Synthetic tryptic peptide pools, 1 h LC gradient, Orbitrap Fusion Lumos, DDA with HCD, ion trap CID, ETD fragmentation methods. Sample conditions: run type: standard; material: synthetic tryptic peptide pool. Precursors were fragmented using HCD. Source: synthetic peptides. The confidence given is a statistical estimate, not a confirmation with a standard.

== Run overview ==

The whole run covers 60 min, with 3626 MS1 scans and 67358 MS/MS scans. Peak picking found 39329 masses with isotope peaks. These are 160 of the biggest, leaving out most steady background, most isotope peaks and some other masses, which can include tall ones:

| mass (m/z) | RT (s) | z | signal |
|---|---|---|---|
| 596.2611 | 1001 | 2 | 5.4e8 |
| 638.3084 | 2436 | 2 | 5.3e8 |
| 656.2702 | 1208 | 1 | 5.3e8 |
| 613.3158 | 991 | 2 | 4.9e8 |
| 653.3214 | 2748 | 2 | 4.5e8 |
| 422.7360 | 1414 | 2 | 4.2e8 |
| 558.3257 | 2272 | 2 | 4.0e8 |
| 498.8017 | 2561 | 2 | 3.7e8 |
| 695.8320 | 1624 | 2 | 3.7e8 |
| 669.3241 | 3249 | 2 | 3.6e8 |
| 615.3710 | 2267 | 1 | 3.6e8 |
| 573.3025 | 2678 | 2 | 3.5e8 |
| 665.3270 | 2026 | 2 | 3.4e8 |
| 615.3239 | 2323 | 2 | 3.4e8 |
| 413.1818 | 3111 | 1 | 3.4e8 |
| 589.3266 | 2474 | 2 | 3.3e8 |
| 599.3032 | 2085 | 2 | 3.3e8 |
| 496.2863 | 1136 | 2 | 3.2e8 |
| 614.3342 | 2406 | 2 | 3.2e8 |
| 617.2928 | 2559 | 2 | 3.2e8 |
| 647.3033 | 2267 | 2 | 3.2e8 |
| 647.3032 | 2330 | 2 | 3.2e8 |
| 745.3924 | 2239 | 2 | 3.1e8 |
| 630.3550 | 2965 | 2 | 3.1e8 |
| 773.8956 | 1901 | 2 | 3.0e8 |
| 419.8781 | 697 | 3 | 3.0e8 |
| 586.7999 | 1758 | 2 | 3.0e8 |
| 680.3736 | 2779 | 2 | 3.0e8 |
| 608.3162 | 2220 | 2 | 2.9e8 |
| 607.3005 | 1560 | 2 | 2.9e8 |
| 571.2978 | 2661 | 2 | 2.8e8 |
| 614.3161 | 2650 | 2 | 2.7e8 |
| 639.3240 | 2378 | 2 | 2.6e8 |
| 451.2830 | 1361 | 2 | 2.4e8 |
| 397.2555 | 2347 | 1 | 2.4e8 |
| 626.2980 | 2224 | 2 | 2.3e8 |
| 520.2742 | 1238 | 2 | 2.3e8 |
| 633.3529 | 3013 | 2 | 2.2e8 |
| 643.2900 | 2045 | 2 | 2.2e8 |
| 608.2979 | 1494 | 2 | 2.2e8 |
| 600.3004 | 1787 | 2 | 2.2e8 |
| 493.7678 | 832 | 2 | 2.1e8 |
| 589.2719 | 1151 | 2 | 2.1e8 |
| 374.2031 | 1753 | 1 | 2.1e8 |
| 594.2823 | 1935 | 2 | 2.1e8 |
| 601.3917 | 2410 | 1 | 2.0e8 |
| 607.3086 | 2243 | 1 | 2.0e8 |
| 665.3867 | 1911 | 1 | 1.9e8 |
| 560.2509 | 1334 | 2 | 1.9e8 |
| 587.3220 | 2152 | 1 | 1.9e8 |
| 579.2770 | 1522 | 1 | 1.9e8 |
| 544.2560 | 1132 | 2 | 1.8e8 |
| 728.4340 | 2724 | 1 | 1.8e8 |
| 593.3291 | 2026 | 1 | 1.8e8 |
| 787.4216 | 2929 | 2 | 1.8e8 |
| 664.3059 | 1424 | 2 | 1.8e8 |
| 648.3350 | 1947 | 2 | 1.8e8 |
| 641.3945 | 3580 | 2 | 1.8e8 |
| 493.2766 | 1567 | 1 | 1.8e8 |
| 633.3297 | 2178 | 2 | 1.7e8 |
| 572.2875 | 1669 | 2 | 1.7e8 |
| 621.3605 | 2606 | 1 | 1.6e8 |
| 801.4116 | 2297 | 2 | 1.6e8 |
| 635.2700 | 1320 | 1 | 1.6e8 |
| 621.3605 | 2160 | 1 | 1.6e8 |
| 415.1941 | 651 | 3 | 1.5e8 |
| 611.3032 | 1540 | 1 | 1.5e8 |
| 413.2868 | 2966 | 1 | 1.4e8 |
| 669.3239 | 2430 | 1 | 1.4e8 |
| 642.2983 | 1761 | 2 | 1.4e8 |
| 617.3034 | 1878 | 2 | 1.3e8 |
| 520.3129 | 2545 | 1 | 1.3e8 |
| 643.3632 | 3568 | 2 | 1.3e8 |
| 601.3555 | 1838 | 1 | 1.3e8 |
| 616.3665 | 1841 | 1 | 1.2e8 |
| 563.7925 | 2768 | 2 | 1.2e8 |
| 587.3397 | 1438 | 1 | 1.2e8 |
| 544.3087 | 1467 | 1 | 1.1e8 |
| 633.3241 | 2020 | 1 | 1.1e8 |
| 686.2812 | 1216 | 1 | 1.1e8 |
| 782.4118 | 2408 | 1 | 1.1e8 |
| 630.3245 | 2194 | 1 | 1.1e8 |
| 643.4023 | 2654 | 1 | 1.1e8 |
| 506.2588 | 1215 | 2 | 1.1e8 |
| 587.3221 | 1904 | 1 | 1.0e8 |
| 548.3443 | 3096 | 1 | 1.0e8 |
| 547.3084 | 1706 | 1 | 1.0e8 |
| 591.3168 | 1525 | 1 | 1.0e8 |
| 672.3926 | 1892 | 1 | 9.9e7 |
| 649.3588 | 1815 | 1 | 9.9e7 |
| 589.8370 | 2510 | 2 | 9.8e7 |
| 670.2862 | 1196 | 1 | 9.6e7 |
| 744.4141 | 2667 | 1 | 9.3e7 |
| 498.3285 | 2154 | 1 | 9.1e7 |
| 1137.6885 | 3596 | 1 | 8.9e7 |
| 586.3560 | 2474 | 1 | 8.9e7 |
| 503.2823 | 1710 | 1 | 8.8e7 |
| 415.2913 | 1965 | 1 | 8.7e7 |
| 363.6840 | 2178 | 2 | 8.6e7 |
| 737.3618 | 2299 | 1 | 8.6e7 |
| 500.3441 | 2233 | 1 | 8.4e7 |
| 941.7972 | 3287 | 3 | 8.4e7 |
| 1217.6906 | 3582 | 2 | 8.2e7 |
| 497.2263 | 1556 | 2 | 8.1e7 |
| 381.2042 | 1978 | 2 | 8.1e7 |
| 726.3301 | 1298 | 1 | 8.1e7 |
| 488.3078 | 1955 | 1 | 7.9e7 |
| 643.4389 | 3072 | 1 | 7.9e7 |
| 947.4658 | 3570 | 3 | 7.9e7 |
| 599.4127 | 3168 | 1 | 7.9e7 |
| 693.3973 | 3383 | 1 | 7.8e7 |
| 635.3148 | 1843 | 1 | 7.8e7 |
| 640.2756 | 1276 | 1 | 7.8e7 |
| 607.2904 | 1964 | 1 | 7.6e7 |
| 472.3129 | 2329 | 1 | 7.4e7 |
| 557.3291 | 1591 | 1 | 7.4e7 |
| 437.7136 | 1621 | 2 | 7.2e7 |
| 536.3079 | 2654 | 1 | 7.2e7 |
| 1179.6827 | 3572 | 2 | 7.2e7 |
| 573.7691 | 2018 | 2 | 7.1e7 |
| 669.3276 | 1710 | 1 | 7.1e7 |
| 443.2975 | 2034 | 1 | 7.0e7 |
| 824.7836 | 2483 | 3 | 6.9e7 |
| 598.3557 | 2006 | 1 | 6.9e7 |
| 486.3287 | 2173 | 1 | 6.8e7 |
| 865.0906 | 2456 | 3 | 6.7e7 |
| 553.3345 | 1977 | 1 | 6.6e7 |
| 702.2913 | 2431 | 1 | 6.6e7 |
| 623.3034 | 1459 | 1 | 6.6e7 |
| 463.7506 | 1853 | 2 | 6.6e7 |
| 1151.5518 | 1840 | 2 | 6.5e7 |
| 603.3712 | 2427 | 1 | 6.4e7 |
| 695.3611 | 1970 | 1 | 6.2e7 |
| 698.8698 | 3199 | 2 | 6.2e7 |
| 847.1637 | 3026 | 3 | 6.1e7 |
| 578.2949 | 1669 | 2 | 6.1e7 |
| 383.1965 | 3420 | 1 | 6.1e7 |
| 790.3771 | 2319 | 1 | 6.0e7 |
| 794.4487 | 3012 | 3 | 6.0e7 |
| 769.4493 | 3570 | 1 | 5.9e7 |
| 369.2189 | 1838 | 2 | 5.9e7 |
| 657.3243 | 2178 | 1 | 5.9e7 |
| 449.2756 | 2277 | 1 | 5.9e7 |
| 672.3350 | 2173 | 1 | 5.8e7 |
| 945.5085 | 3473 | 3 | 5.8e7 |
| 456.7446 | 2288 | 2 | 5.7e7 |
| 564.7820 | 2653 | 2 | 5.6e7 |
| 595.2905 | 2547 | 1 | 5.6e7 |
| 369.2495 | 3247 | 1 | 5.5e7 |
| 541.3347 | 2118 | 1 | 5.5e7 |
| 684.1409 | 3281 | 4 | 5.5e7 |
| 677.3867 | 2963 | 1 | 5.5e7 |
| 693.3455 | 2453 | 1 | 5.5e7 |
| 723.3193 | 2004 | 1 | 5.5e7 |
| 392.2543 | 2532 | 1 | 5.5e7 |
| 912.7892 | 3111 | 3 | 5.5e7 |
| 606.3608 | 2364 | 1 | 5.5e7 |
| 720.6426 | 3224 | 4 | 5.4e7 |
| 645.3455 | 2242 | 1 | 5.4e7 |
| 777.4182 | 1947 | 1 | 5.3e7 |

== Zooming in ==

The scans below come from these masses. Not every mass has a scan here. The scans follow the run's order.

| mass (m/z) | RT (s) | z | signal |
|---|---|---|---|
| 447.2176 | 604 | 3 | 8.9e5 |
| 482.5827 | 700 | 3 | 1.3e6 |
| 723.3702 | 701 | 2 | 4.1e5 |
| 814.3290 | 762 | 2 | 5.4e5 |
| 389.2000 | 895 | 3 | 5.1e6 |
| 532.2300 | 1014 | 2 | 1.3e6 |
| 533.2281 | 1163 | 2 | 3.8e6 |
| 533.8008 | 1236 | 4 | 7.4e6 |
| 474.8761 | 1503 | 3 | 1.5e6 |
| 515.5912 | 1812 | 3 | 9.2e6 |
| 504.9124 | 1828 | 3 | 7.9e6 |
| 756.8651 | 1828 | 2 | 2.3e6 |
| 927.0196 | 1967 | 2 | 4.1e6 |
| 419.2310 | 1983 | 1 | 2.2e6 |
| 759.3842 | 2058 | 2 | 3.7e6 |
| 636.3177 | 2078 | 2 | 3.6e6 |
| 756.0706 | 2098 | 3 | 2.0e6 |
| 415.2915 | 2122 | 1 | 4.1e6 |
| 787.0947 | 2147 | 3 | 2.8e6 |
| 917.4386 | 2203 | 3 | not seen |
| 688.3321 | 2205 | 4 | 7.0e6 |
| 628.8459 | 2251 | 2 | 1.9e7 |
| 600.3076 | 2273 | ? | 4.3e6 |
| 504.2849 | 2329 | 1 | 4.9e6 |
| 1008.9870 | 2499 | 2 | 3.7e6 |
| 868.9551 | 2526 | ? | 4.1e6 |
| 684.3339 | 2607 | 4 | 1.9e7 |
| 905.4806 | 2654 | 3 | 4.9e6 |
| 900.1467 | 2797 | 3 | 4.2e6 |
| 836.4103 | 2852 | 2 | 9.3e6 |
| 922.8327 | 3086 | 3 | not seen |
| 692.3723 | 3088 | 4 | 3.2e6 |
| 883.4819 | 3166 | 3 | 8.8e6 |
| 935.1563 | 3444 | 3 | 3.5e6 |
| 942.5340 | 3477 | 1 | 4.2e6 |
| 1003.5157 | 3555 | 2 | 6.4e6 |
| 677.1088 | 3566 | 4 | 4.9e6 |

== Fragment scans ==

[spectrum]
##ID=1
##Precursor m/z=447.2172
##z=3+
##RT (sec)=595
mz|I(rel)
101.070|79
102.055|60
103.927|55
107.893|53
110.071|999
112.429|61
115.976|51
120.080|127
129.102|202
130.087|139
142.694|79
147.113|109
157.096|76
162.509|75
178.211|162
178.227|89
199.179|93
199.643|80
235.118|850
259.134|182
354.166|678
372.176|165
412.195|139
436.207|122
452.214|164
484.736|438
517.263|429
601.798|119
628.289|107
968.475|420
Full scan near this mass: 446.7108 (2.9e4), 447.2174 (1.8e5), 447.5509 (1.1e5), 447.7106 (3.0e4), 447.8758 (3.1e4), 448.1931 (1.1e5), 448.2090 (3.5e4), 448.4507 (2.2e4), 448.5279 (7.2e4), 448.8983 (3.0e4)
Possible peptides:
1) HPHPPQEPSADK 99%
Explained peaks: Q immonium (101.070) | E immonium (102.055) | H immonium (110.071) | y1-H2O (129.102) | y1-NH3 (130.087) | y1 (147.113) | b2 (235.118) | y5++ (259.134) | b3-H2O (354.166) | b3 (372.176) | b7++ (412.195) | y8++ (436.207) | b8-NH3++ (452.214) | y9++ (484.736) | y5 (517.263) | y11++ (601.798) | y6-H2O (628.289) | y9 (968.475)

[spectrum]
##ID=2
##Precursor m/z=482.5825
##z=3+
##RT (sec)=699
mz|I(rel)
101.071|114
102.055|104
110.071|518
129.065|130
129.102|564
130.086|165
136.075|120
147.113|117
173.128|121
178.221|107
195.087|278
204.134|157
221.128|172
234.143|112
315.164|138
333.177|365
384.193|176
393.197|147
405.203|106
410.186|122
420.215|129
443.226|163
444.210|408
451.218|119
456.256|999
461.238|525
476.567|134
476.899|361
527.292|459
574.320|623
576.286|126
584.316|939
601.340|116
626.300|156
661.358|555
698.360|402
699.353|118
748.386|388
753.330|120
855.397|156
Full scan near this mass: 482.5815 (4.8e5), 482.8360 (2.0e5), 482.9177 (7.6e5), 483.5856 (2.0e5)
Possible peptides:
1) RVAEAGNSSIQEGK 99%
Explained peaks: Q immonium (101.071) | E immonium (102.055) | internal AG (129.065) | y1-H2O (129.102) | y1-NH3 (130.086) | y1 (147.113) | y2 (204.134) | y3-H2O (315.164) | y3 (333.177) | b8-H2O++ (384.193) | b8++ (393.197) | y4-H2O (443.226) | y4-NH3 (444.210) | y9-H2O++ (451.218) | b4 (456.256) | y4 (461.238) | b5 (527.292) | y5 (574.320) | b6 (584.316) | y6 (661.358) | b7 (698.360) | b7 13C (699.353) | y7 (748.386) | b9-NH3 (855.397)

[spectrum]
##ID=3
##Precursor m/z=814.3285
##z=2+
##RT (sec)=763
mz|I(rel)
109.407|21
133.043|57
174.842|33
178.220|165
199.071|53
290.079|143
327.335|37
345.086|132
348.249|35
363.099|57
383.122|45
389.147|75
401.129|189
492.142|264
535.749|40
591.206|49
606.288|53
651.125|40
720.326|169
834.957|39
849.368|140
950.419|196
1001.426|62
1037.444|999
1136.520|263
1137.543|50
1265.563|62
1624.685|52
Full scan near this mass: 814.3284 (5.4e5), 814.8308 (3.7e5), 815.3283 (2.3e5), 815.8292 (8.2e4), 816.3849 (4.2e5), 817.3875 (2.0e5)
Possible peptides:
1) DSC(cam)EVSTENDQSTR 99%
Explained peaks: C(cam) immonium (133.043) | internal C(cam)E (290.079) | b3-H2O (345.086) | b3 (363.099) | internal C(cam)EV (389.147) | b4 (492.142) | b5 (591.206) | y5 (606.288) | y6 (720.326) | y7 (849.368) | y8 (950.419) | y9 (1037.444) | y10 (1136.520) | y11 (1265.563)

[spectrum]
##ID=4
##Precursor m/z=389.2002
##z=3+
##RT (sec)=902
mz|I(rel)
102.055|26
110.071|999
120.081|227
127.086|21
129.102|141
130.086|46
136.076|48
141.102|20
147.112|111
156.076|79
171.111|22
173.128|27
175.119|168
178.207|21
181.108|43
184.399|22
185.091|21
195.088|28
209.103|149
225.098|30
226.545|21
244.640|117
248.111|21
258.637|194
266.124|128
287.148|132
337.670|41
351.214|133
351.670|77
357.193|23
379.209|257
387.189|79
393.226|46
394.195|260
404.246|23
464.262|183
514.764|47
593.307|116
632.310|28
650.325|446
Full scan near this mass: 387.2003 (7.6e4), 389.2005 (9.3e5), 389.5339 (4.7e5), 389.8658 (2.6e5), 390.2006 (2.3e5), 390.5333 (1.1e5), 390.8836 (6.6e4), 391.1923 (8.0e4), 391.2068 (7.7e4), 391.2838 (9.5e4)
Possible peptides:
1) HAGIHGEAFAR 99%
Explained peaks: E immonium (102.055) | H immonium (110.071) | F immonium (120.081) | internal GI (171.111) | y1 (175.119) | a2 (181.108) | internal HG (195.088) | b2 (209.103) | b3-H2O (248.111) | b5++ (258.637) | b3 (266.124) | b6++ (287.148) | a4 (351.214) | b7++ (351.670) | b4 (379.209) | b8++ (387.189) | y3 (393.226) | y7++ (394.195) | y4 (464.262) | y10++ (514.764) | y5 (593.307) | y6-H2O (632.310) | y6 (650.325)

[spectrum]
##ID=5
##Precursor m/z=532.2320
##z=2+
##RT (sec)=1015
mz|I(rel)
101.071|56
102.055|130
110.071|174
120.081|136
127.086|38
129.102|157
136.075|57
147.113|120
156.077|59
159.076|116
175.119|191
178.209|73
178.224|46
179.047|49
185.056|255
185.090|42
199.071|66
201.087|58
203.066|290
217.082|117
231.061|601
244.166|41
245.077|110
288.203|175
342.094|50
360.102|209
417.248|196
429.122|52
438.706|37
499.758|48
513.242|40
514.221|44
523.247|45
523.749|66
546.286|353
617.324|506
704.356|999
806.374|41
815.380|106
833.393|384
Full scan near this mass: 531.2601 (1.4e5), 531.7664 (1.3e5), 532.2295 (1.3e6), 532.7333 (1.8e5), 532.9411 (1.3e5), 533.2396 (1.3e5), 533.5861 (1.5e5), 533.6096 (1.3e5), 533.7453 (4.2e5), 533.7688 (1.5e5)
Possible peptides:
1) DDESAEEIR 99%
Explained peaks: E immonium (102.055) | internal SA (159.076) | y1 (175.119) | internal ES-H2O (199.071) | internal AE (201.087) | a2 (203.066) | internal ES (217.082) | b2 (231.061) | internal DE (245.077) | y2 (288.203) | b3-H2O (342.094) | b3 (360.102) | y3 (417.248) | b4-H2O (429.122) | y4 (546.286) | y5 (617.324) | y6 (704.356) | y7-H2O (815.380) | y7 (833.393)

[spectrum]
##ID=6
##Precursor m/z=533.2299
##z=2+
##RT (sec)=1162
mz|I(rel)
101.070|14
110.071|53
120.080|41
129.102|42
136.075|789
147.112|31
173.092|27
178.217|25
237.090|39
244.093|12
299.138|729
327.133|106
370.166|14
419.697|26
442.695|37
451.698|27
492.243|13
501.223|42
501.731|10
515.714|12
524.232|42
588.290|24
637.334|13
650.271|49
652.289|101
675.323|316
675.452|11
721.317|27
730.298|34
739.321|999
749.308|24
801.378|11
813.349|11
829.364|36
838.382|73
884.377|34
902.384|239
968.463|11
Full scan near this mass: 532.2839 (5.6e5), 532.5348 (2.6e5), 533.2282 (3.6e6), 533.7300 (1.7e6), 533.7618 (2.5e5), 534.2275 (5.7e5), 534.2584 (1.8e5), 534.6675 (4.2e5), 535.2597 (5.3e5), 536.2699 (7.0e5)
Possible peptides:
1) YYSC(cam)RVM(ox)A 99%
Explained peaks: Y immonium (136.075) | y2-CH4SO (173.092) | y2 (237.090) | a2 (299.138) | b2 (327.133) | y6++ (370.166) | y7-CH4SO++ (419.697) | y7-H2O++ (442.695) | y7++ (451.698) | parent-CH4SO++ (501.223) | parent-CH4SO++ 13C (501.731) | y5-CH4SO (588.290) | y5 (652.289) | y6-CH4SO (675.323) | y6-H2O (721.317) | b5 (730.298) | y6 (739.321) | a6 (801.378) | b6 (829.364) | y7-CH4SO (838.382) | y7-H2O (884.377) | y7 (902.384)

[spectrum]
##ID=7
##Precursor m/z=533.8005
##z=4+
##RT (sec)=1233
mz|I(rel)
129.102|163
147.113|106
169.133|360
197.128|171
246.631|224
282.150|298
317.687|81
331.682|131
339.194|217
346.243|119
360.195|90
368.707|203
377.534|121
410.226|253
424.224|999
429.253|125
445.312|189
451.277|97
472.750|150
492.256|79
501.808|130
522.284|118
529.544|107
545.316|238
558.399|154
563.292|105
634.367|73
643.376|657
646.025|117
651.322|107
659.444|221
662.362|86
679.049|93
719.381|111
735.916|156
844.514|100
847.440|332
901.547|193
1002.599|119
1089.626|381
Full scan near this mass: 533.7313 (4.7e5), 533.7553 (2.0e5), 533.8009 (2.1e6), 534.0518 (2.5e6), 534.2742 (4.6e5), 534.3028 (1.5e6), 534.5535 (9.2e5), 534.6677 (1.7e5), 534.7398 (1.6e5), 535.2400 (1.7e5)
Possible peptides:
1) PVASHAVGQPVSTGGQTLVAKK 99%
Explained peaks: y1-H2O (129.102) | y1 (147.113) | a2 (169.133) | b2 (197.128) | b5++ (246.631) | b6++ (282.150) | b7++ (331.682) | y3 (346.243) | b8++ (360.195) | b9++ (424.224) | y13+++ (429.253) | y4 (445.312) | y9++ (451.277) | b10++ (472.750) | b5 (492.256) | b11++ (522.284) | parent-NH3++++ (529.544) | y11++ (545.316) | y5 (558.399) | b6 (563.292) | y13-H2O++ (634.367) | y13++ (643.376) | y20+++ (646.025) | y6 (659.444) | b7 (662.362) | y21+++ (679.049) | b8 (719.381) | y15++ (735.916) | b9 (847.440) | y9 (901.547) | y10 (1002.599) | y11 (1089.626)

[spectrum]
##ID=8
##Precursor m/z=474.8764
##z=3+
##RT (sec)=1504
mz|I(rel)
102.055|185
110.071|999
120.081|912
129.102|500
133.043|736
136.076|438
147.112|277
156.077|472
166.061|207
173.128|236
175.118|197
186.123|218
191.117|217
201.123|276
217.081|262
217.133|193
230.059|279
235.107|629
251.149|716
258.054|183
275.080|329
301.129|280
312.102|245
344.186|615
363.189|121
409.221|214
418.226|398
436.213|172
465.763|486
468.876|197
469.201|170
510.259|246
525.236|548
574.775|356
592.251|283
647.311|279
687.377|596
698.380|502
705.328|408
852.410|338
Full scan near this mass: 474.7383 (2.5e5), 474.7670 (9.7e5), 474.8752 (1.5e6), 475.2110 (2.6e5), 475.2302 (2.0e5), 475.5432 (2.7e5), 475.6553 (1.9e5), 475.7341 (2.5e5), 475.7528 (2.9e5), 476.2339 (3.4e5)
Possible peptides:
1) C(cam)NVC(cam)ELHFKES 99%
Explained peaks: E immonium (102.055) | H immonium (110.071) | F immonium (120.081) | a1 (133.043) | y2-H2O (217.081) | b2-NH3 (258.054) | b2 (275.080) | y3 (363.189) | y7-H2O++ (436.213) | parent-H2O+++ (468.876) | parent-NH3+++ (469.201) | y4 (510.259) | y8++ (525.236) | y9++ (574.775) | y5 (647.311)

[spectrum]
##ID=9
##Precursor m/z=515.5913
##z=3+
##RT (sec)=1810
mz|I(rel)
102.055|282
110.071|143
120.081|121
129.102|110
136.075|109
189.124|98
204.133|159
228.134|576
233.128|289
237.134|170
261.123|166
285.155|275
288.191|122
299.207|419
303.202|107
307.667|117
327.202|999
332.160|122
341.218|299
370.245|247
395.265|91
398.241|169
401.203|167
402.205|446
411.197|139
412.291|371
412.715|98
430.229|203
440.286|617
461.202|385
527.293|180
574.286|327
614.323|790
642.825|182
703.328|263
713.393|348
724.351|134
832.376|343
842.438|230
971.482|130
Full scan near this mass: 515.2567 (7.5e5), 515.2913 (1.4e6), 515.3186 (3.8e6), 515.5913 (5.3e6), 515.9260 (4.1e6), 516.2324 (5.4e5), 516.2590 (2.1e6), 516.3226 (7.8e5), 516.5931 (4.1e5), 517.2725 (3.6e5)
Possible peptides:
1) PYAELEEVSSHVGK 99%
Explained peaks: E immonium (102.055) | H immonium (110.071) | y1-H2O (129.102) | Y immonium (136.075) | y2 (204.133) | a2 (233.128) | internal HV (237.134) | b2 (261.123) | y3 (303.202) | y6++ (307.667) | b3 (332.160) | internal VSSH (411.197) | y8-H2O++ (412.715) | b4 (461.202) | y5 (527.293) | b5 (574.286) | y6 (614.323) | y12++ (642.825) | b6 (703.328) | y7 (713.393) | y13++ (724.351) | b7 (832.376) | y8 (842.438) | y9 (971.482)

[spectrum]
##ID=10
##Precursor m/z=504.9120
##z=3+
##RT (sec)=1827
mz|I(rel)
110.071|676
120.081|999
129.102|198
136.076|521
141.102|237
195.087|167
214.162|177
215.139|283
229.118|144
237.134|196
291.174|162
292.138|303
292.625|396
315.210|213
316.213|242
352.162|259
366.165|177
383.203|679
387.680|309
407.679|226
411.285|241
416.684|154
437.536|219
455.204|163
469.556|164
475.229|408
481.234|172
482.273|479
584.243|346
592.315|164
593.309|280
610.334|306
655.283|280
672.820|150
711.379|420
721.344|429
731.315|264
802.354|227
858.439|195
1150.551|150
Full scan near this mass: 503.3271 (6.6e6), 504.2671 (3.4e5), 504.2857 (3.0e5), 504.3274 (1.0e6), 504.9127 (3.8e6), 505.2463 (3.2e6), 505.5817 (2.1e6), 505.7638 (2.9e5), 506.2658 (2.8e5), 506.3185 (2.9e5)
Possible peptides:
1) APGHYEFTQVHNL 99%
Explained peaks: H immonium (110.071) | F immonium (120.081) | Y immonium (136.076) | a2 (141.102) | internal GH (195.087) | y2-NH3 (229.118) | internal VH (237.134) | internal PGH (292.138) | y3 (383.203) | internal PGHY (455.204) | y12+++ (481.234) | y4 (482.273) | internal PGHYE (584.243) | y5-NH3 (593.309) | y5 (610.334) | b6 (655.283) | y11++ (672.820) | y6 (711.379) | y12++ (721.344) | internal PGHYEF (731.315) | b7 (802.354) | y7 (858.439) | y9 (1150.551)

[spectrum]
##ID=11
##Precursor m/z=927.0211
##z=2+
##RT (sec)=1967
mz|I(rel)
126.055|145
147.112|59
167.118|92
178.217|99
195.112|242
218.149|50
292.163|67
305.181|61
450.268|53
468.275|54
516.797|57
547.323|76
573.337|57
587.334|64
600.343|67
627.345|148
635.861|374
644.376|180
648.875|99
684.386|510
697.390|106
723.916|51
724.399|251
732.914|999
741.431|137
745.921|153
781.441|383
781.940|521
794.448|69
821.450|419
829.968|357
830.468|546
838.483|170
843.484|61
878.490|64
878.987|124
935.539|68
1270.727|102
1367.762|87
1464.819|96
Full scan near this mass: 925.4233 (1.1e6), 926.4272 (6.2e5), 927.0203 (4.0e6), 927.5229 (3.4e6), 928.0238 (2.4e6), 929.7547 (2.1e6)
Possible peptides:
1) PPPPPPPPLAAPPPPGASAK 99%
Explained peaks: y1 (147.112) | a2 (167.118) | b2 (195.112) | y2 (218.149) | b3 (292.163) | y3 (305.181) | internal PPLAA (450.268) | internal PPPLAA (547.323) | internal PPPPLA (573.337) | y13++ (587.334) | y7 (627.345) | y14++ (635.861) | y15++ (684.386) | y8 (724.399) | y16++ (732.914) | y17++ (781.441) | y17++ 13C (781.940) | y9 (821.450) | y18++ (829.968) | y18++ 13C (830.468) | y19++ (878.490) | y19++ 13C (878.987) | y15 (1367.762) | y16 (1464.819)

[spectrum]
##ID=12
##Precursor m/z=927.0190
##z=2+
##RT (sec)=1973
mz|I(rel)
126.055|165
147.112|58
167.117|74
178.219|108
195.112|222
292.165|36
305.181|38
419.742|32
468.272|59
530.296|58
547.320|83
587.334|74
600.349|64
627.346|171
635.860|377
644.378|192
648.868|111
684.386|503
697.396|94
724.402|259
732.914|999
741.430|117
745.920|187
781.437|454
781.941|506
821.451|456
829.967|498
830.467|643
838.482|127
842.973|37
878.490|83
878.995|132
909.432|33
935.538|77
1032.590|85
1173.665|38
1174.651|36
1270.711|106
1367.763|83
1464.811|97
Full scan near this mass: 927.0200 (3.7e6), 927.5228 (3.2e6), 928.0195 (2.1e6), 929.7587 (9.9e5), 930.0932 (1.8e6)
The same precursor as scan 11 and at about the same time. Shared peaks include that scan's y14++, y15, y15++, y16, y16++, y17++, y18++ and y19++.
Possible peptides:
1) PPPPPPPPLAAPPPPGASAK 99%
Explained peaks: y1 (147.112) | a2 (167.117) | b2 (195.112) | b3 (292.165) | y3 (305.181) | y6 (530.296) | internal PPPLAA (547.320) | y13++ (587.334) | y7 (627.346) | y14++ (635.860) | y15++ (684.386) | y8 (724.402) | y16++ (732.914) | y17++ (781.437) | y17++ 13C (781.941) | y9 (821.451) | y18++ (829.967) | y18++ 13C (830.467) | y19++ (878.490) | y19++ 13C (878.995) | b11 (1032.590) | y13 (1173.665) | y13 13C (1174.651) | y14 (1270.711) | y15 (1367.763) | y16 (1464.811)

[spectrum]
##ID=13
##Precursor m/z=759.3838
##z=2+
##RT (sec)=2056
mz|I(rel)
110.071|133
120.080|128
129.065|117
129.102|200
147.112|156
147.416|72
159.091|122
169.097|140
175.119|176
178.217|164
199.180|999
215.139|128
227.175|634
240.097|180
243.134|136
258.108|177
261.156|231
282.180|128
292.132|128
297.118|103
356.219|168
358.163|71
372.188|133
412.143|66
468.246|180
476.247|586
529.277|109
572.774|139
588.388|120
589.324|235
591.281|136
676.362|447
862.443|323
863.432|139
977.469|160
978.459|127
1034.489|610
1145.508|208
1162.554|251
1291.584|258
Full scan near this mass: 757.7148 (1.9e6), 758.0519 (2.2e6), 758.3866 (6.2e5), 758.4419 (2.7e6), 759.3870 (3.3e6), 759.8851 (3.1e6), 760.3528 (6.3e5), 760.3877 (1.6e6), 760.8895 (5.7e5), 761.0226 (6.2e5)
Possible peptides:
1) LLEQGDWSLSQNK 99%
Explained peaks: y1-H2O (129.102) | y1 (147.112) | W immonium (159.091) | a2 (199.180) | internal LE-CO (215.139) | b2 (227.175) | internal EQ-H2O (240.097) | internal LE (243.134) | internal EQ (258.108) | y2 (261.156) | b3 (356.219) | y3-NH3 (372.188) | y4 (476.247) | y10-H2O++ (572.774) | y5 (589.324) | y6 (676.362) | y7 (862.443) | y8 (977.469) | y8 13C (978.459) | y9 (1034.489) | y10-NH3 (1145.508) | y10 (1162.554) | y11 (1291.584)

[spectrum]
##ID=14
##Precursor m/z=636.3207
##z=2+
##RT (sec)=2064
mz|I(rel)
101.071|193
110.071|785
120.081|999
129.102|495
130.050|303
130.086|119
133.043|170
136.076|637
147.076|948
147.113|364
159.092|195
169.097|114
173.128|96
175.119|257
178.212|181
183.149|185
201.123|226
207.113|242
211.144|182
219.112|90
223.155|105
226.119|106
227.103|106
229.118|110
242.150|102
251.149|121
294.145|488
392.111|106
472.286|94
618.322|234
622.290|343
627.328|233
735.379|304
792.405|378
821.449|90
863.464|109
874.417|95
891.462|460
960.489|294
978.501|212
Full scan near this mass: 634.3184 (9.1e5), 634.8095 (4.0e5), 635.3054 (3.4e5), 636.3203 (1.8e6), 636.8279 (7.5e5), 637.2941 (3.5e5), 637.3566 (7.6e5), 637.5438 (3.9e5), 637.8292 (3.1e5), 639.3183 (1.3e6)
Possible peptides:
1) HIENQLGVSFQ 99%
Explained peaks: Q immonium (101.071) | H immonium (110.071) | F immonium (120.081) | y1-NH3 (130.050) | y1 (147.076) | a2 (223.155) | internal QL (242.150) | b2 (251.149) | y2 (294.145) | b5 (622.290) | b6 (735.379) | b7 (792.405) | a8 (863.464) | b8 (891.462) | b9-H2O (960.489) | b9 (978.501)

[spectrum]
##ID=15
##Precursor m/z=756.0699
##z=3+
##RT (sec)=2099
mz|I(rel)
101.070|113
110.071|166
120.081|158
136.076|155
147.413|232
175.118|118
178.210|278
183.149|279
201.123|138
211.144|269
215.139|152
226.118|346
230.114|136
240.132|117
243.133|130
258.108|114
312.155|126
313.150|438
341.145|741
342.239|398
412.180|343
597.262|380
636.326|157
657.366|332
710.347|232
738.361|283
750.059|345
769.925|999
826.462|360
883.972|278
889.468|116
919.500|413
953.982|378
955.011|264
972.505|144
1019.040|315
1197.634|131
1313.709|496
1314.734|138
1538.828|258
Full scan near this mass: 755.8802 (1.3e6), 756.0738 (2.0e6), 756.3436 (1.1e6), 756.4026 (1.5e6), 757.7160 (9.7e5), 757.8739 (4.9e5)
Possible peptides:
1) QTGAAADIPQPAVRHQGPEPLL 90%
Explained peaks: a1 (101.070) | H immonium (110.071) | internal IP-CO (183.149) | internal IP (211.144) | internal PQ (226.118) | b2 (230.114) | internal AAD (258.108) | b4-NH3 (341.145) | y3 (342.239) | b5-NH3 (412.180) | b7-H2O (597.262) | y12++ (657.366) | b8-H2O (710.347) | parent-H2O+++ (750.059) | y14++ (769.925) | y15++ (826.462) | y16++ (883.972) | b18-H2O++ (889.468) | y17++ (919.500) | b19-H2O++ (953.982) | y18++ (955.011) | y20++ (1019.040) | y12 (1313.709) | y12 13C (1314.734) | y14 (1538.828)

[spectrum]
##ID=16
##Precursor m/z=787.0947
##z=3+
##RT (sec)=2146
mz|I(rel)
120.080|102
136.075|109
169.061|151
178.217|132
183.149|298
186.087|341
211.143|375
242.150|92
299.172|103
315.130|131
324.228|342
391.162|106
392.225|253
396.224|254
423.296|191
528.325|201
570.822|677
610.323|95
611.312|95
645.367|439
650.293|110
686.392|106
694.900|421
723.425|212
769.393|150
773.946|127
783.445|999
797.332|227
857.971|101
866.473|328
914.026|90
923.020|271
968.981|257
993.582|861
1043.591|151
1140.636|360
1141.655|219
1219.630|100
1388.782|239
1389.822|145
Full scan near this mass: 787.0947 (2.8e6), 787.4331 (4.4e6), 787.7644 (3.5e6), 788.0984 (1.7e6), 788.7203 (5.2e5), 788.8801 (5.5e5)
Possible peptides:
1) GQESILGQGTPGLQPLPGTPRQK 90%
Explained peaks: b2-NH3 (169.061) | internal PL-CO (183.149) | b2 (186.087) | internal PL (211.143) | internal LQ (242.150) | internal LGQ (299.172) | b3 (315.130) | y7++ (392.225) | internal PGLQ (396.224) | y4 (528.325) | b6-H2O (610.323) | y6 (686.392) | y13++ (694.900) | y15++ (773.946) | y7 (783.445) | y17-NH3++ (857.971) | y17++ (866.473) | y18-H2O++ (914.026) | y18++ (923.020) | y9 (993.582) | y13 (1388.782)

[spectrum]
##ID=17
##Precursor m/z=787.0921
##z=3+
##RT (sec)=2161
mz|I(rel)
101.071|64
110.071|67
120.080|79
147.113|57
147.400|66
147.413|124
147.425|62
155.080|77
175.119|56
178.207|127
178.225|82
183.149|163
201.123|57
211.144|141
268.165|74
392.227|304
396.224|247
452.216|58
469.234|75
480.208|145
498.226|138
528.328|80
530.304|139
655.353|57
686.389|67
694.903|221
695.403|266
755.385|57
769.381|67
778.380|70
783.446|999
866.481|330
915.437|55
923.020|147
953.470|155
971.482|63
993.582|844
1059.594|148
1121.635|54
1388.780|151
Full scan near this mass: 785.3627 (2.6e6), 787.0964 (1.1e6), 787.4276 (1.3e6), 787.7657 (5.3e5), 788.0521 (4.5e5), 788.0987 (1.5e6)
The same precursor as scan 16 and at about the same time. Shared peaks include scan 16's y6, y7, y7++, y9, y13, y13++, y17++ and y18++.
Possible peptides:
1) GQESILGQGTPGLQPLPGTPRQK 90%
Explained peaks: Q immonium (101.071) | y1 (147.113) | internal PG (155.080) | internal PL-CO (183.149) | internal SI (201.123) | internal PL (211.144) | internal PGL (268.165) | y7++ (392.227) | internal PGLQ (396.224) | b5-NH3 (498.226) | y4 (528.328) | y6 (686.389) | y13++ (694.903) | y13++ 13C (695.403) | y7 (783.446) | y17++ (866.481) | y18++ (923.020) | b10-H2O (953.470) | b10 (971.482) | y9 (993.582) | y10 (1121.635) | y13 (1388.780)

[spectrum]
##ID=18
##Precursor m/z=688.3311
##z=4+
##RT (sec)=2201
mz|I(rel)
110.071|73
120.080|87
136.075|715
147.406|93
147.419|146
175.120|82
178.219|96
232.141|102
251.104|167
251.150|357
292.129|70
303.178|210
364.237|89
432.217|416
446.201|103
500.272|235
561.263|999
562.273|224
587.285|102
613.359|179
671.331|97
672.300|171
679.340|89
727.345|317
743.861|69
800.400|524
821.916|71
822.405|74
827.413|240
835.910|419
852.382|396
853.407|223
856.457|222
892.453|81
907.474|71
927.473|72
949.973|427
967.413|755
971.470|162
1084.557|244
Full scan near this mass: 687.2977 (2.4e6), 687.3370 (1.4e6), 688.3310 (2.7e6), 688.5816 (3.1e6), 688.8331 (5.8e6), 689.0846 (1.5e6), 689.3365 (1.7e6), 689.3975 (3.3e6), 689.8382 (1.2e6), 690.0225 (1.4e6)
Possible peptides:
1) LHIDM(ox)TPFLKESGNALDYQEEAGR 99%
Explained peaks: H immonium (110.071) | F immonium (120.080) | Y immonium (136.075) | y1 (175.120) | y2 (232.141) | b2 (251.150) | internal YQ (292.129) | y3 (303.178) | b3 (364.237) | y4 (432.217) | y5 (561.263) | y5 13C (562.273) | y6-NH3 (672.300) | b6 (727.345) | b14++ (800.400) | b15-NH3++ (827.413) | b15++ (835.910) | y7 (852.382) | b16++ (892.453) | b8-CH4SO (907.474) | b17++ (949.973) | y8 (967.413) | b8 (971.470) | b9 (1084.557)

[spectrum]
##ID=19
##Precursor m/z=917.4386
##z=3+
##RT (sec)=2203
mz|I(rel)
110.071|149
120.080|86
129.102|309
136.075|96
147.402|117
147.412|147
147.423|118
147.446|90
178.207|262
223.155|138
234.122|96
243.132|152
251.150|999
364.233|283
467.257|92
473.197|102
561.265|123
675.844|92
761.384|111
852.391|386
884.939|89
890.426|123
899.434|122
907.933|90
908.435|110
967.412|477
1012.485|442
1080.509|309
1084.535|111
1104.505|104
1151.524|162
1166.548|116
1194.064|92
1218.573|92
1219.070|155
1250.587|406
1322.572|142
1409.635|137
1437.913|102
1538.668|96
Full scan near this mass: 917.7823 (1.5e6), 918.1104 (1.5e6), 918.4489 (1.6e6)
The same neutral mass as scan 18, at another charge and at about the same time. Shared peaks include scan 18's b2, b3, b9, y5, y7 and y8.
Possible peptides:
1) LHIDM(ox)TPFLKESGNALDYQEEAGR 99%
Explained peaks: H immonium (110.071) | F immonium (120.080) | Y immonium (136.075) | a2 (223.155) | b2 (251.150) | b3 (364.233) | y5 (561.265) | y7 (852.391) | y16++ (890.426) | y8 (967.412) | y18++ (1012.485) | y9 (1080.509) | b9 (1084.535) | y10 (1151.524) | y21++ (1194.064) | y22-CH4SO++ (1218.573) | y22-CH4SO++ 13C (1219.070) | y22++ (1250.587) | y12 (1322.572) | y13 (1409.635) | y14 (1538.668)

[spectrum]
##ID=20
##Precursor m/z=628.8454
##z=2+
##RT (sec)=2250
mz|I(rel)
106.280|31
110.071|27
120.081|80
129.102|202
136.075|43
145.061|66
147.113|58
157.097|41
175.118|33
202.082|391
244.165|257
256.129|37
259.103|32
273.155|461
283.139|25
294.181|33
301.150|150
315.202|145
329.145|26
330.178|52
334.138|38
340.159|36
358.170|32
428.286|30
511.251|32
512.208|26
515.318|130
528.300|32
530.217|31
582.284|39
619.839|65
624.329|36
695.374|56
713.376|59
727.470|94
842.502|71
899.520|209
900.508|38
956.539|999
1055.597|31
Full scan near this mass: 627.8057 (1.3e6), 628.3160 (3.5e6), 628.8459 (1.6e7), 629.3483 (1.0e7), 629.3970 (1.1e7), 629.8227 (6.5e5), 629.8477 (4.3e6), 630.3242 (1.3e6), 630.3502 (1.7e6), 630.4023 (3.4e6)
Possible peptides:
1) SGGVGGDVLSLAPK 99%
Explained peaks: y1-H2O (129.102) | b2 (145.061) | y1 (147.113) | internal GV (157.097) | b3 (202.082) | y2 (244.165) | a4 (273.155) | b4-H2O (283.139) | b4 (301.150) | y3 (315.202) | internal VGGD (329.145) | a5 (330.178) | b5-H2O (340.159) | b5 (358.170) | y4 (428.286) | b7-H2O (512.208) | y5 (515.318) | b7 (530.217) | parent-H2O++ (619.839) | y7 (727.470) | y8 (842.502) | y9 (899.520) | y9 13C (900.508) | y10 (956.539) | y11 (1055.597)

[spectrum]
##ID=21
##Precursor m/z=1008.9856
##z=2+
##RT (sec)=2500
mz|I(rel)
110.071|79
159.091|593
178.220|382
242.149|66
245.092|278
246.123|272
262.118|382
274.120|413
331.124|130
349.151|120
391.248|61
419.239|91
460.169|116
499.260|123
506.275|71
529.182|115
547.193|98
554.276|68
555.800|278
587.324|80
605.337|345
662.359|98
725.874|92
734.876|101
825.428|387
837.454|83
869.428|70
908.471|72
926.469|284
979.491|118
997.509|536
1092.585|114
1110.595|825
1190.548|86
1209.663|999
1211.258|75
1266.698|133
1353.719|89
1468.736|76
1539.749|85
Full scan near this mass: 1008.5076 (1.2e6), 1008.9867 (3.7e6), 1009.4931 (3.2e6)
Possible peptides:
1) APLHSVGYTALVGSDAESWG 99%
Explained peaks: H immonium (110.071) | W immonium (159.091) | internal SW-CO (246.123) | y2 (262.118) | internal SW (274.120) | internal GSDA (331.124) | y3 (349.151) | a4 (391.248) | b4 (419.239) | b10++ (499.260) | b5 (506.275) | b11++ (555.800) | b6-H2O (587.324) | b6 (605.337) | b7 (662.359) | b15-H2O++ (725.874) | b15++ (734.876) | b8 (825.428) | b18-H2O++ (869.428) | b9-H2O (908.471) | b9 (926.469) | b10-H2O (979.491) | b10 (997.509) | b11-H2O (1092.585) | b11 (1110.595) | b12 (1209.663) | b13 (1266.698) | b14 (1353.719) | b15 (1468.736)

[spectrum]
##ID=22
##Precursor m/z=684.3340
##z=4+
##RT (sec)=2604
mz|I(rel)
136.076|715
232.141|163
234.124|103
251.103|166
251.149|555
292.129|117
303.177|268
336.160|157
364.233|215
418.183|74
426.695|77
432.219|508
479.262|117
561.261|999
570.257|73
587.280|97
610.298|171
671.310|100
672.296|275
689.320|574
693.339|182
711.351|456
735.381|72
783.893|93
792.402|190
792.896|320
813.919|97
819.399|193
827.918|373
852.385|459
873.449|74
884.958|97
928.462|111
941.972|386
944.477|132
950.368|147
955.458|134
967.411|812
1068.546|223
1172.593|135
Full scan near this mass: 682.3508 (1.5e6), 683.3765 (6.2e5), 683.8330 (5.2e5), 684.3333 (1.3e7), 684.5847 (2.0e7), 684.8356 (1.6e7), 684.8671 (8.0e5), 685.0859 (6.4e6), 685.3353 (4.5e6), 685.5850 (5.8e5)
Compared with scan 19, this peptide measures about 15.99 Da lighter. The peaks in common include scan 19's b2, b3, y5, y7 and y8. Shifted by that mass: scan 19's b9 to 1068.546.
Possible peptides:
1) LHIDMTPFLKESGNALDYQEEAGR 99%
Explained peaks: Y immonium (136.076) | y2 (232.141) | b2 (251.149) | internal YQ (292.129) | y3 (303.177) | y6-H2O++ (336.160) | b3 (364.233) | y7-NH3++ (418.183) | y7++ (426.695) | y4 (432.219) | b4 (479.262) | y5 (561.261) | b5 (610.298) | y6-H2O (671.310) | y6-NH3 (672.296) | y6 (689.320) | b6-H2O (693.339) | b6 (711.351) | b13++ (735.381) | b14-NH3++ (783.893) | b14++ (792.402) | b14++ 13C (792.896) | b15-NH3++ (819.399) | b15++ (827.918) | y7 (852.385) | b17++ (941.972) | b8 (955.458) | y8 (967.411) | b9 (1068.546)

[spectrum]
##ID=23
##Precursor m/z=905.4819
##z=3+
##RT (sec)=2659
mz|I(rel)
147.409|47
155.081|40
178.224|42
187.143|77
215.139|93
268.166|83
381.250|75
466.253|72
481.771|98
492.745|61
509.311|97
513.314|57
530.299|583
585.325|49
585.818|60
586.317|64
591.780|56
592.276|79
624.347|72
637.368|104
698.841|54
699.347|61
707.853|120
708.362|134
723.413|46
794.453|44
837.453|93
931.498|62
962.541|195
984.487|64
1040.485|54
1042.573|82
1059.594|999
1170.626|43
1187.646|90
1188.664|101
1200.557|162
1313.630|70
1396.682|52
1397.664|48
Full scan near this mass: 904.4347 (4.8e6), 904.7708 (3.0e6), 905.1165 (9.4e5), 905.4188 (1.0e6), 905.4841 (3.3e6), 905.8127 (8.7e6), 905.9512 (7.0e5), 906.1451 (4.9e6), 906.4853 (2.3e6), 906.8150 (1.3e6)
Possible peptides:
1) PGLLQQAEM(ox)SEITLQPPAAVSFSRK 99%
Explained peaks: b2 (155.081) | internal IT-CO (187.143) | internal IT (215.139) | b3 (268.166) | b4 (381.250) | y9++ (481.771) | b5 (509.311) | y10++ (530.299) | y11-H2O++ (585.325) | y11-NH3++ (585.818) | y11-NH3++ 13C (586.317) | y5 (624.347) | b6 (637.368) | y6 (723.413) | y7 (794.453) | b8 (837.453) | y9 (962.541) | b9 (984.487) | y10-NH3 (1042.573) | y10 (1059.594) | y11-NH3 (1170.626) | y11 (1187.646) | y11 13C (1188.664) | b11 (1200.557) | b12 (1313.630) | b13-H2O (1396.682) | b13-NH3 (1397.664)

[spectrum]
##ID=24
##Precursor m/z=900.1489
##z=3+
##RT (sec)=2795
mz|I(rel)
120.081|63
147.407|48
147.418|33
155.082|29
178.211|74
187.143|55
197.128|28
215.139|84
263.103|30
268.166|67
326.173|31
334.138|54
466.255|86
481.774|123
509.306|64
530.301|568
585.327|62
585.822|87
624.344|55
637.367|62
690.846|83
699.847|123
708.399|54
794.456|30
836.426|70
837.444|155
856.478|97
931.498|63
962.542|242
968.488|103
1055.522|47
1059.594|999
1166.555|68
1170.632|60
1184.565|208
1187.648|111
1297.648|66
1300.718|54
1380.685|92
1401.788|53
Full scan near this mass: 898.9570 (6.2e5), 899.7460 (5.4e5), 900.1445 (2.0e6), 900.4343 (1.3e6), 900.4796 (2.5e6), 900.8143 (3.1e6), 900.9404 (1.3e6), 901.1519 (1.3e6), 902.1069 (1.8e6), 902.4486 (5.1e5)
Relative to scan 23, the neutral mass is about 16.00 Da lighter. Recurring here: that scan's b8, y5, y7, y9, y9++, y10, y10++ and y11. Moved by the same mass: that scan's b9 to 968.488, b11 to 1184.565, b12 to 1297.648.
Possible peptides:
1) PGLLQQAEMSEITLQPPAAVSFSRK 99%
Explained peaks: F immonium (120.081) | b2 (155.082) | internal IT-CO (187.143) | internal IT-H2O (197.128) | internal IT (215.139) | b3 (268.166) | y9++ (481.774) | b5 (509.306) | y10++ (530.301) | y11-H2O++ (585.327) | y11-NH3++ (585.822) | y5 (624.344) | b6 (637.367) | b7 (708.399) | y7 (794.456) | b8 (837.444) | y17++ (931.498) | y9 (962.542) | b9 (968.488) | b10 (1055.522) | y10 (1059.594) | b11-H2O (1166.555) | y11-NH3 (1170.632) | b11 (1184.565) | y11 (1187.648) | b12 (1297.648) | y12 (1300.718) | b13-H2O (1380.685) | y13 (1401.788)

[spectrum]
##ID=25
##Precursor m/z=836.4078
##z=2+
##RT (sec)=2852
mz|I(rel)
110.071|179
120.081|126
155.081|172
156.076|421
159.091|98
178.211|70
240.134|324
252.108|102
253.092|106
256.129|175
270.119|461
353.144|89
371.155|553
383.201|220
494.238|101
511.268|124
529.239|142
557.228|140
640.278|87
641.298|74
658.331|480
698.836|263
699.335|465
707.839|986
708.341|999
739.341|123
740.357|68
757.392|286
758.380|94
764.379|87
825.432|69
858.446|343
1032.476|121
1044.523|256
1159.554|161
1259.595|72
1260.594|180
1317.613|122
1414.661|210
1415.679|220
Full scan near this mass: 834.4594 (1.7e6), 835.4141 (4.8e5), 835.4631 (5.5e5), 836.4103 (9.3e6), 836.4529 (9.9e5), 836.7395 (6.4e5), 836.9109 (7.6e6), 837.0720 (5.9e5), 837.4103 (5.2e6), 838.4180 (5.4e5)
Possible peptides:
1) GSLPGTDWTVFQINH 99%
Explained peaks: H immonium (110.071) | F immonium (120.081) | internal PG (155.081) | y1 (156.076) | W immonium (159.091) | b3-H2O (240.134) | y2-H2O (252.108) | y2-NH3 (253.092) | internal PGT (256.129) | y2 (270.119) | internal PGTD (371.155) | y3 (383.201) | y4-NH3 (494.238) | y4 (511.268) | internal PGTDW (557.228) | y5-NH3 (641.298) | y5 (658.331) | y12-H2O++ (698.836) | y12-NH3++ (699.335) | y12++ (707.839) | y12++ 13C (708.341) | y6-NH3 (740.357) | y6 (757.392) | y13++ (764.379) | y7 (858.446) | y8 (1044.523) | y9 (1159.554) | y10 (1260.594) | y11 (1317.613) | y12 (1414.661) | y12 13C (1415.679)

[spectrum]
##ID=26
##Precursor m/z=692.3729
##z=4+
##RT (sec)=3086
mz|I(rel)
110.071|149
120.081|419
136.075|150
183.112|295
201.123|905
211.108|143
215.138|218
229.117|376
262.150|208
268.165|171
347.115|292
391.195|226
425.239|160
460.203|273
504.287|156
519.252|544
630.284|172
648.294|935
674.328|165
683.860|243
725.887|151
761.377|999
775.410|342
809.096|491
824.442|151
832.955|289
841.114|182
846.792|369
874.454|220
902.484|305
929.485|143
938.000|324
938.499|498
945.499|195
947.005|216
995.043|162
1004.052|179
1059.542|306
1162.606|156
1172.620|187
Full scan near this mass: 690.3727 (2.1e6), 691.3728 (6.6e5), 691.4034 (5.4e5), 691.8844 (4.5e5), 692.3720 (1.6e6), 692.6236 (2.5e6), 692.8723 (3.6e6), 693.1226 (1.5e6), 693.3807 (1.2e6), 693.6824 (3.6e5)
Possible peptides:
1) EVLTTTDSQKLLHQLNALLEQESR 99%
Explained peaks: H immonium (110.071) | a2 (201.123) | b2-H2O (211.108) | internal LT (215.138) | b2 (229.117) | y2 (262.150) | y3 (391.195) | b4-H2O (425.239) | y4 (519.252) | y5-H2O (630.284) | y5 (648.294) | y6 (761.377) | y20+++ (775.410) | y21+++ (809.096) | y22+++ (846.792) | y7 (874.454) | b16-H2O++ (902.484) | b17-H2O++ (938.000) | b17-NH3++ (938.499) | y8 (945.499) | b17++ (947.005) | b18-NH3++ (995.043) | y17++ (1004.052) | y9 (1059.542) | y20++ (1162.606) | y10 (1172.620)

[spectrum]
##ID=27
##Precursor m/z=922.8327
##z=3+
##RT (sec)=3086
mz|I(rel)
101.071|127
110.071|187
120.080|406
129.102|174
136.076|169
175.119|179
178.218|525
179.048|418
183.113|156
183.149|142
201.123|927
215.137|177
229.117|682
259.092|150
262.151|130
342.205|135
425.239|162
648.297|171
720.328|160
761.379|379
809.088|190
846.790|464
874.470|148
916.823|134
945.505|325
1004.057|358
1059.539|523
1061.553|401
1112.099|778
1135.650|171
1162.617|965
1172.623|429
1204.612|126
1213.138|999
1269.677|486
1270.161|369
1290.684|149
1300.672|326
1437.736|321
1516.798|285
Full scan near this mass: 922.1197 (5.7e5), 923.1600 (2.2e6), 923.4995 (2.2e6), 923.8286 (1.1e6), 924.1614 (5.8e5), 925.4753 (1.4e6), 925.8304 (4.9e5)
The same neutral mass as scan 26, in a different charge state and at about the same time. Shared peaks include that scan's y7, y8, y9, y10, y17++, y20++, y21+++ and y22+++.
Possible peptides:
1) EVLTTTDSQKLLHQLNALLEQESR 90%
Explained peaks: Q immonium (101.071) | H immonium (110.071) | y1 (175.119) | a2 (201.123) | internal LT (215.137) | b2 (229.117) | y2 (262.151) | b3 (342.205) | b4-H2O (425.239) | y5 (648.297) | y6 (761.379) | y21+++ (809.088) | y22+++ (846.790) | y7 (874.470) | parent-H2O+++ (916.823) | y8 (945.505) | y17++ (1004.057) | y9 (1059.539) | y18++ (1061.553) | y19++ (1112.099) | y20++ (1162.617) | y10 (1172.623) | y21-NH3++ (1204.612) | y21++ (1213.138) | y22++ (1269.677) | y22++ 13C (1270.161) | y11 (1300.672) | y12 (1437.736)

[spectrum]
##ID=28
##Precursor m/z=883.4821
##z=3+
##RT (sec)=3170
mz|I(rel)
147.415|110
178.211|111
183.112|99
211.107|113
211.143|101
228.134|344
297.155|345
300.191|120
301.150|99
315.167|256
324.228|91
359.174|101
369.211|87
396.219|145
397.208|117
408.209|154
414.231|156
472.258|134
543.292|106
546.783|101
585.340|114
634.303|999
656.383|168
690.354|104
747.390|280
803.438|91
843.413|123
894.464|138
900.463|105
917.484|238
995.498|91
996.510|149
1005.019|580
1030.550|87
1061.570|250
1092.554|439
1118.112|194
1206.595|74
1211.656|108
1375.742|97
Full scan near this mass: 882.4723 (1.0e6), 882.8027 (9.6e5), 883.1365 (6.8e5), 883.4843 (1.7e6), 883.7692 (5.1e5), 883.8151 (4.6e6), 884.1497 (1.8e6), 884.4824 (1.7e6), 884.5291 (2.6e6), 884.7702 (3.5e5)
Possible peptides:
1) LNSVLLPLLHNDLNPTFLPESSSK 99%
Explained peaks: b2-NH3 (211.107) | internal LP (211.143) | b2 (228.134) | b3-H2O (297.155) | internal SVL (300.191) | internal NSV (301.150) | b3 (315.167) | internal LLP (324.228) | b4-H2O (396.219) | b4-NH3 (397.208) | y4 (408.209) | b4 (414.231) | y10++ (546.783) | y6 (634.303) | b12-H2O++ (656.383) | internal PLLHND (690.354) | y7 (747.390) | y15++ (843.413) | y8 (894.464) | y9 (995.498) | y18-NH3++ (996.510) | y18++ (1005.019) | y19++ (1061.570) | y10 (1092.554) | y20++ (1118.112) | y11 (1206.595)

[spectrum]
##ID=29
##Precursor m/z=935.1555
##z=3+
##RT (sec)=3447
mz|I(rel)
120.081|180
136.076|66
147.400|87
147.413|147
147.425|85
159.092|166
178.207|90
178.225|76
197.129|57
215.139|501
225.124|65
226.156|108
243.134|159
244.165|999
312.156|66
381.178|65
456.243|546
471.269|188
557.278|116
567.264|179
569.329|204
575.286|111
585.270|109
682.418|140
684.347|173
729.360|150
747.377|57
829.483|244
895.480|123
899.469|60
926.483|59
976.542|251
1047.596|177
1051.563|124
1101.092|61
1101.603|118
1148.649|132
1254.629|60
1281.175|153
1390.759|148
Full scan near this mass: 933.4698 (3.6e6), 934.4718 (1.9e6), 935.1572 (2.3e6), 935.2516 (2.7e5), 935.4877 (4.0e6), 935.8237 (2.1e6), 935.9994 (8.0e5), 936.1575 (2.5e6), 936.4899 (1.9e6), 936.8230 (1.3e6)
Possible peptides:
1) ELSSWVLAQHYVGNATAFFILPDPK 99%
Explained peaks: F immonium (120.081) | Y immonium (136.076) | W immonium (159.092) | a2 (215.139) | b2-H2O (225.124) | y2-H2O (226.156) | b2 (243.134) | y2 (244.165) | b3-H2O (312.156) | y4 (456.243) | y5 (569.329) | b5-H2O (585.270) | y6 (682.418) | b6-H2O (684.347) | y7 (829.483) | y16++ (895.480) | y8 (976.542) | y9 (1047.596) | y19++ (1051.563) | y20++ (1101.092) | y20++ 13C (1101.603) | y10 (1148.649) | y23++ (1281.175) | y13 (1390.759)

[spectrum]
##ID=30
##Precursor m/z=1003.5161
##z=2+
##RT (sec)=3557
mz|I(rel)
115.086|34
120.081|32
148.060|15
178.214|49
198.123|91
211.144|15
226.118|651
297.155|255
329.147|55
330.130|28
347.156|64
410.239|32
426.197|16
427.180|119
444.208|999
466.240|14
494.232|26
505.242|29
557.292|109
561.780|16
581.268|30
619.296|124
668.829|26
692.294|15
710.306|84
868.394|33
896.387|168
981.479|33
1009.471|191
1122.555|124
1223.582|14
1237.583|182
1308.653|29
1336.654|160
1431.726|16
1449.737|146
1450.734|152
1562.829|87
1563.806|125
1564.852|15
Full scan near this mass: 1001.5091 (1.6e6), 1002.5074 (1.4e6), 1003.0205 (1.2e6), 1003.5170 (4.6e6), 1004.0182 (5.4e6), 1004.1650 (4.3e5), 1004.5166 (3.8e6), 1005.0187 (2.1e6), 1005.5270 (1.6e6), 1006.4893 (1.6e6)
Possible peptides:
1) IAGDHSEWLIDVLLPQAE 99%
Explained peaks: y1 (148.060) | internal PQ-CO (198.123) | internal LP (211.144) | internal PQ (226.118) | internal PQA (297.155) | y3-H2O (329.147) | y3-NH3 (330.130) | y3 (347.156) | internal LPQA (410.239) | y4-H2O (426.197) | y4-NH3 (427.180) | y4 (444.208) | a5 (466.240) | b5 (494.232) | b9++ (505.242) | y5 (557.292) | b10++ (561.780) | b6 (581.268) | b11++ (619.296) | b12++ (668.829) | b7-H2O (692.294) | b7 (710.306) | a8 (868.394) | b8 (896.387) | a9 (981.479) | b9 (1009.471) | b10 (1122.555) | b11 (1237.583) | a12 (1308.653) | b12 (1336.654) | b13-H2O (1431.726) | b13 (1449.737) | b13 13C (1450.734) | b14 (1562.829)

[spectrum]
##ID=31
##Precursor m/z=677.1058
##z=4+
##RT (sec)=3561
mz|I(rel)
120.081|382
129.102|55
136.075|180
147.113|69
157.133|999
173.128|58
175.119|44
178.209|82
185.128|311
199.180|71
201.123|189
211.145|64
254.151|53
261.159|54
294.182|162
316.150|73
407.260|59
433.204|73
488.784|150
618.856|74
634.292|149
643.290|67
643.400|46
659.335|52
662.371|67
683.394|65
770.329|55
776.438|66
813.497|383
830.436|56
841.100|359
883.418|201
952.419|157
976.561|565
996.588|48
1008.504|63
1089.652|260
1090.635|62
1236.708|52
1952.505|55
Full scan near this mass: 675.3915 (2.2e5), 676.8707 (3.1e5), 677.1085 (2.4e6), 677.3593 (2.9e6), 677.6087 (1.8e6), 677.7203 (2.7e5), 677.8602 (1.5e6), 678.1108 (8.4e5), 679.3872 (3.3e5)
Possible peptides:
1) ALGTAAHNM(ox)AISLDSFLYGLHVLFK 99%
Explained peaks: F immonium (120.081) | y1-H2O (129.102) | Y immonium (136.075) | y1 (147.113) | a2 (157.133) | internal IS-CO (173.128) | b2 (185.128) | internal IS (201.123) | internal FL (261.159) | y2 (294.182) | internal SLD (316.150) | y3 (407.260) | b9-H2O++ (433.204) | y8++ (488.784) | y10++ (618.856) | y5 (643.400) | y11++ (662.371) | y13++ (776.438) | y7 (813.497) | y23+++ (841.100) | b9 (883.418) | y8 (976.561) | y9 (1089.652) | y10 (1236.708)

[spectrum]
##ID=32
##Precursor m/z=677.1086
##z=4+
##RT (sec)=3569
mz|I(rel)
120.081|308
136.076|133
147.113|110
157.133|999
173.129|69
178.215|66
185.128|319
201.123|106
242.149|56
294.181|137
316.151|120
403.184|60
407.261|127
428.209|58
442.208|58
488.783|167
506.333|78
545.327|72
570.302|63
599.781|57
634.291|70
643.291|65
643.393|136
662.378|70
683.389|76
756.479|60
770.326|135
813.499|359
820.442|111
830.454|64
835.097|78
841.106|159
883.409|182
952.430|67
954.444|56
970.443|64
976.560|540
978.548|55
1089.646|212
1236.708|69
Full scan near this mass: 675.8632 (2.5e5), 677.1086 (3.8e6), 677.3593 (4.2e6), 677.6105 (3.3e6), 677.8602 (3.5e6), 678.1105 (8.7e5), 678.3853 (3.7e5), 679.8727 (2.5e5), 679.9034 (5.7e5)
The same precursor as scan 31 and at about the same time. Recurring here: scan 31's y5, y7, y8, y8++, y9, y10, y11++ and y23+++.
Possible peptides:
1) ALGTAAHNM(ox)AISLDSFLYGLHVLFK 99%
Explained peaks: F immonium (120.081) | Y immonium (136.076) | y1 (147.113) | a2 (157.133) | internal IS-CO (173.129) | b2 (185.128) | internal IS (201.123) | b3 (242.149) | y2 (294.181) | internal SLD (316.151) | internal SLDS (403.184) | y3 (407.261) | b9++ (442.208) | y8++ (488.783) | y4 (506.333) | y9++ (545.327) | y5 (643.393) | y11++ (662.378) | y6 (756.479) | y7 (813.499) | y23+++ (841.106) | b9 (883.409) | b10 (954.444) | y8 (976.560) | y9 (1089.646) | y10 (1236.708)

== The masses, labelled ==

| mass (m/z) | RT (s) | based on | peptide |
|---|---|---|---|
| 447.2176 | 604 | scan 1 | HPHPPQEPSADK |
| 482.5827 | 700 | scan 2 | RVAEAGNSSIQEGK |
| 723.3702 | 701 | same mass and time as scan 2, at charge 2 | RVAEAGNSSIQEGK |
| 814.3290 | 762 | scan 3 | DSC(cam)EVSTENDQSTR |
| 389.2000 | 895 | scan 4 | HAGIHGEAFAR |
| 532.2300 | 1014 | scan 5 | DDESAEEIR |
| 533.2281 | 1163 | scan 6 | YYSC(cam)RVM(ox)A |
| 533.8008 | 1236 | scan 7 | PVASHAVGQPVSTGGQTLVAKK |
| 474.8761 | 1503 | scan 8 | C(cam)NVC(cam)ELHFKES |
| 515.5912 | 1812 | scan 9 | PYAELEEVSSHVGK |
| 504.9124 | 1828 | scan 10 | APGHYEFTQVHNL |
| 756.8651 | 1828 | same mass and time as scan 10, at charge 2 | APGHYEFTQVHNL |
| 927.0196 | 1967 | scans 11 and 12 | PPPPPPPPLAAPPPPGASAK |
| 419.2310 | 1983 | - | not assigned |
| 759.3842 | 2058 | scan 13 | LLEQGDWSLSQNK |
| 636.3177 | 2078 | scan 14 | HIENQLGVSFQ |
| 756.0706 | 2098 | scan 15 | QTGAAADIPQPAVRHQGPEPLL |
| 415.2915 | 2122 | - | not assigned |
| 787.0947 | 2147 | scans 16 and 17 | GQESILGQGTPGLQPLPGTPRQK |
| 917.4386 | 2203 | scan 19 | LHIDM(ox)TPFLKESGNALDYQEEAGR |
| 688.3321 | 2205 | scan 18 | LHIDM(ox)TPFLKESGNALDYQEEAGR |
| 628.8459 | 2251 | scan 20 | SGGVGGDVLSLAPK |
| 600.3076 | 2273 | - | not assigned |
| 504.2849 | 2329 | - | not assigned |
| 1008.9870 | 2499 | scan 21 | APLHSVGYTALVGSDAESWG |
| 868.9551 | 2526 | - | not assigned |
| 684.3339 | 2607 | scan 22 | LHIDMTPFLKESGNALDYQEEAGR |
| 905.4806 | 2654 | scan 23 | PGLLQQAEM(ox)SEITLQPPAAVSFSRK |
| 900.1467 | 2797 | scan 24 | PGLLQQAEMSEITLQPPAAVSFSRK |
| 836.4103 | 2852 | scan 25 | GSLPGTDWTVFQINH |
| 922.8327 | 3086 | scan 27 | EVLTTTDSQKLLHQLNALLEQESR |
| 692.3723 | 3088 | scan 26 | EVLTTTDSQKLLHQLNALLEQESR |
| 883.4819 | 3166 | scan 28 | LNSVLLPLLHNDLNPTFLPESSSK |
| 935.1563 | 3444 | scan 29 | ELSSWVLAQHYVGNATAFFILPDPK |
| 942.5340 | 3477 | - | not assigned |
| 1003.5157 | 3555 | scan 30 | IAGDHSEWLIDVLLPQAE |
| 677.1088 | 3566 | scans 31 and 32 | ALGTAAHNM(ox)AISLDSFLYGLHVLFK |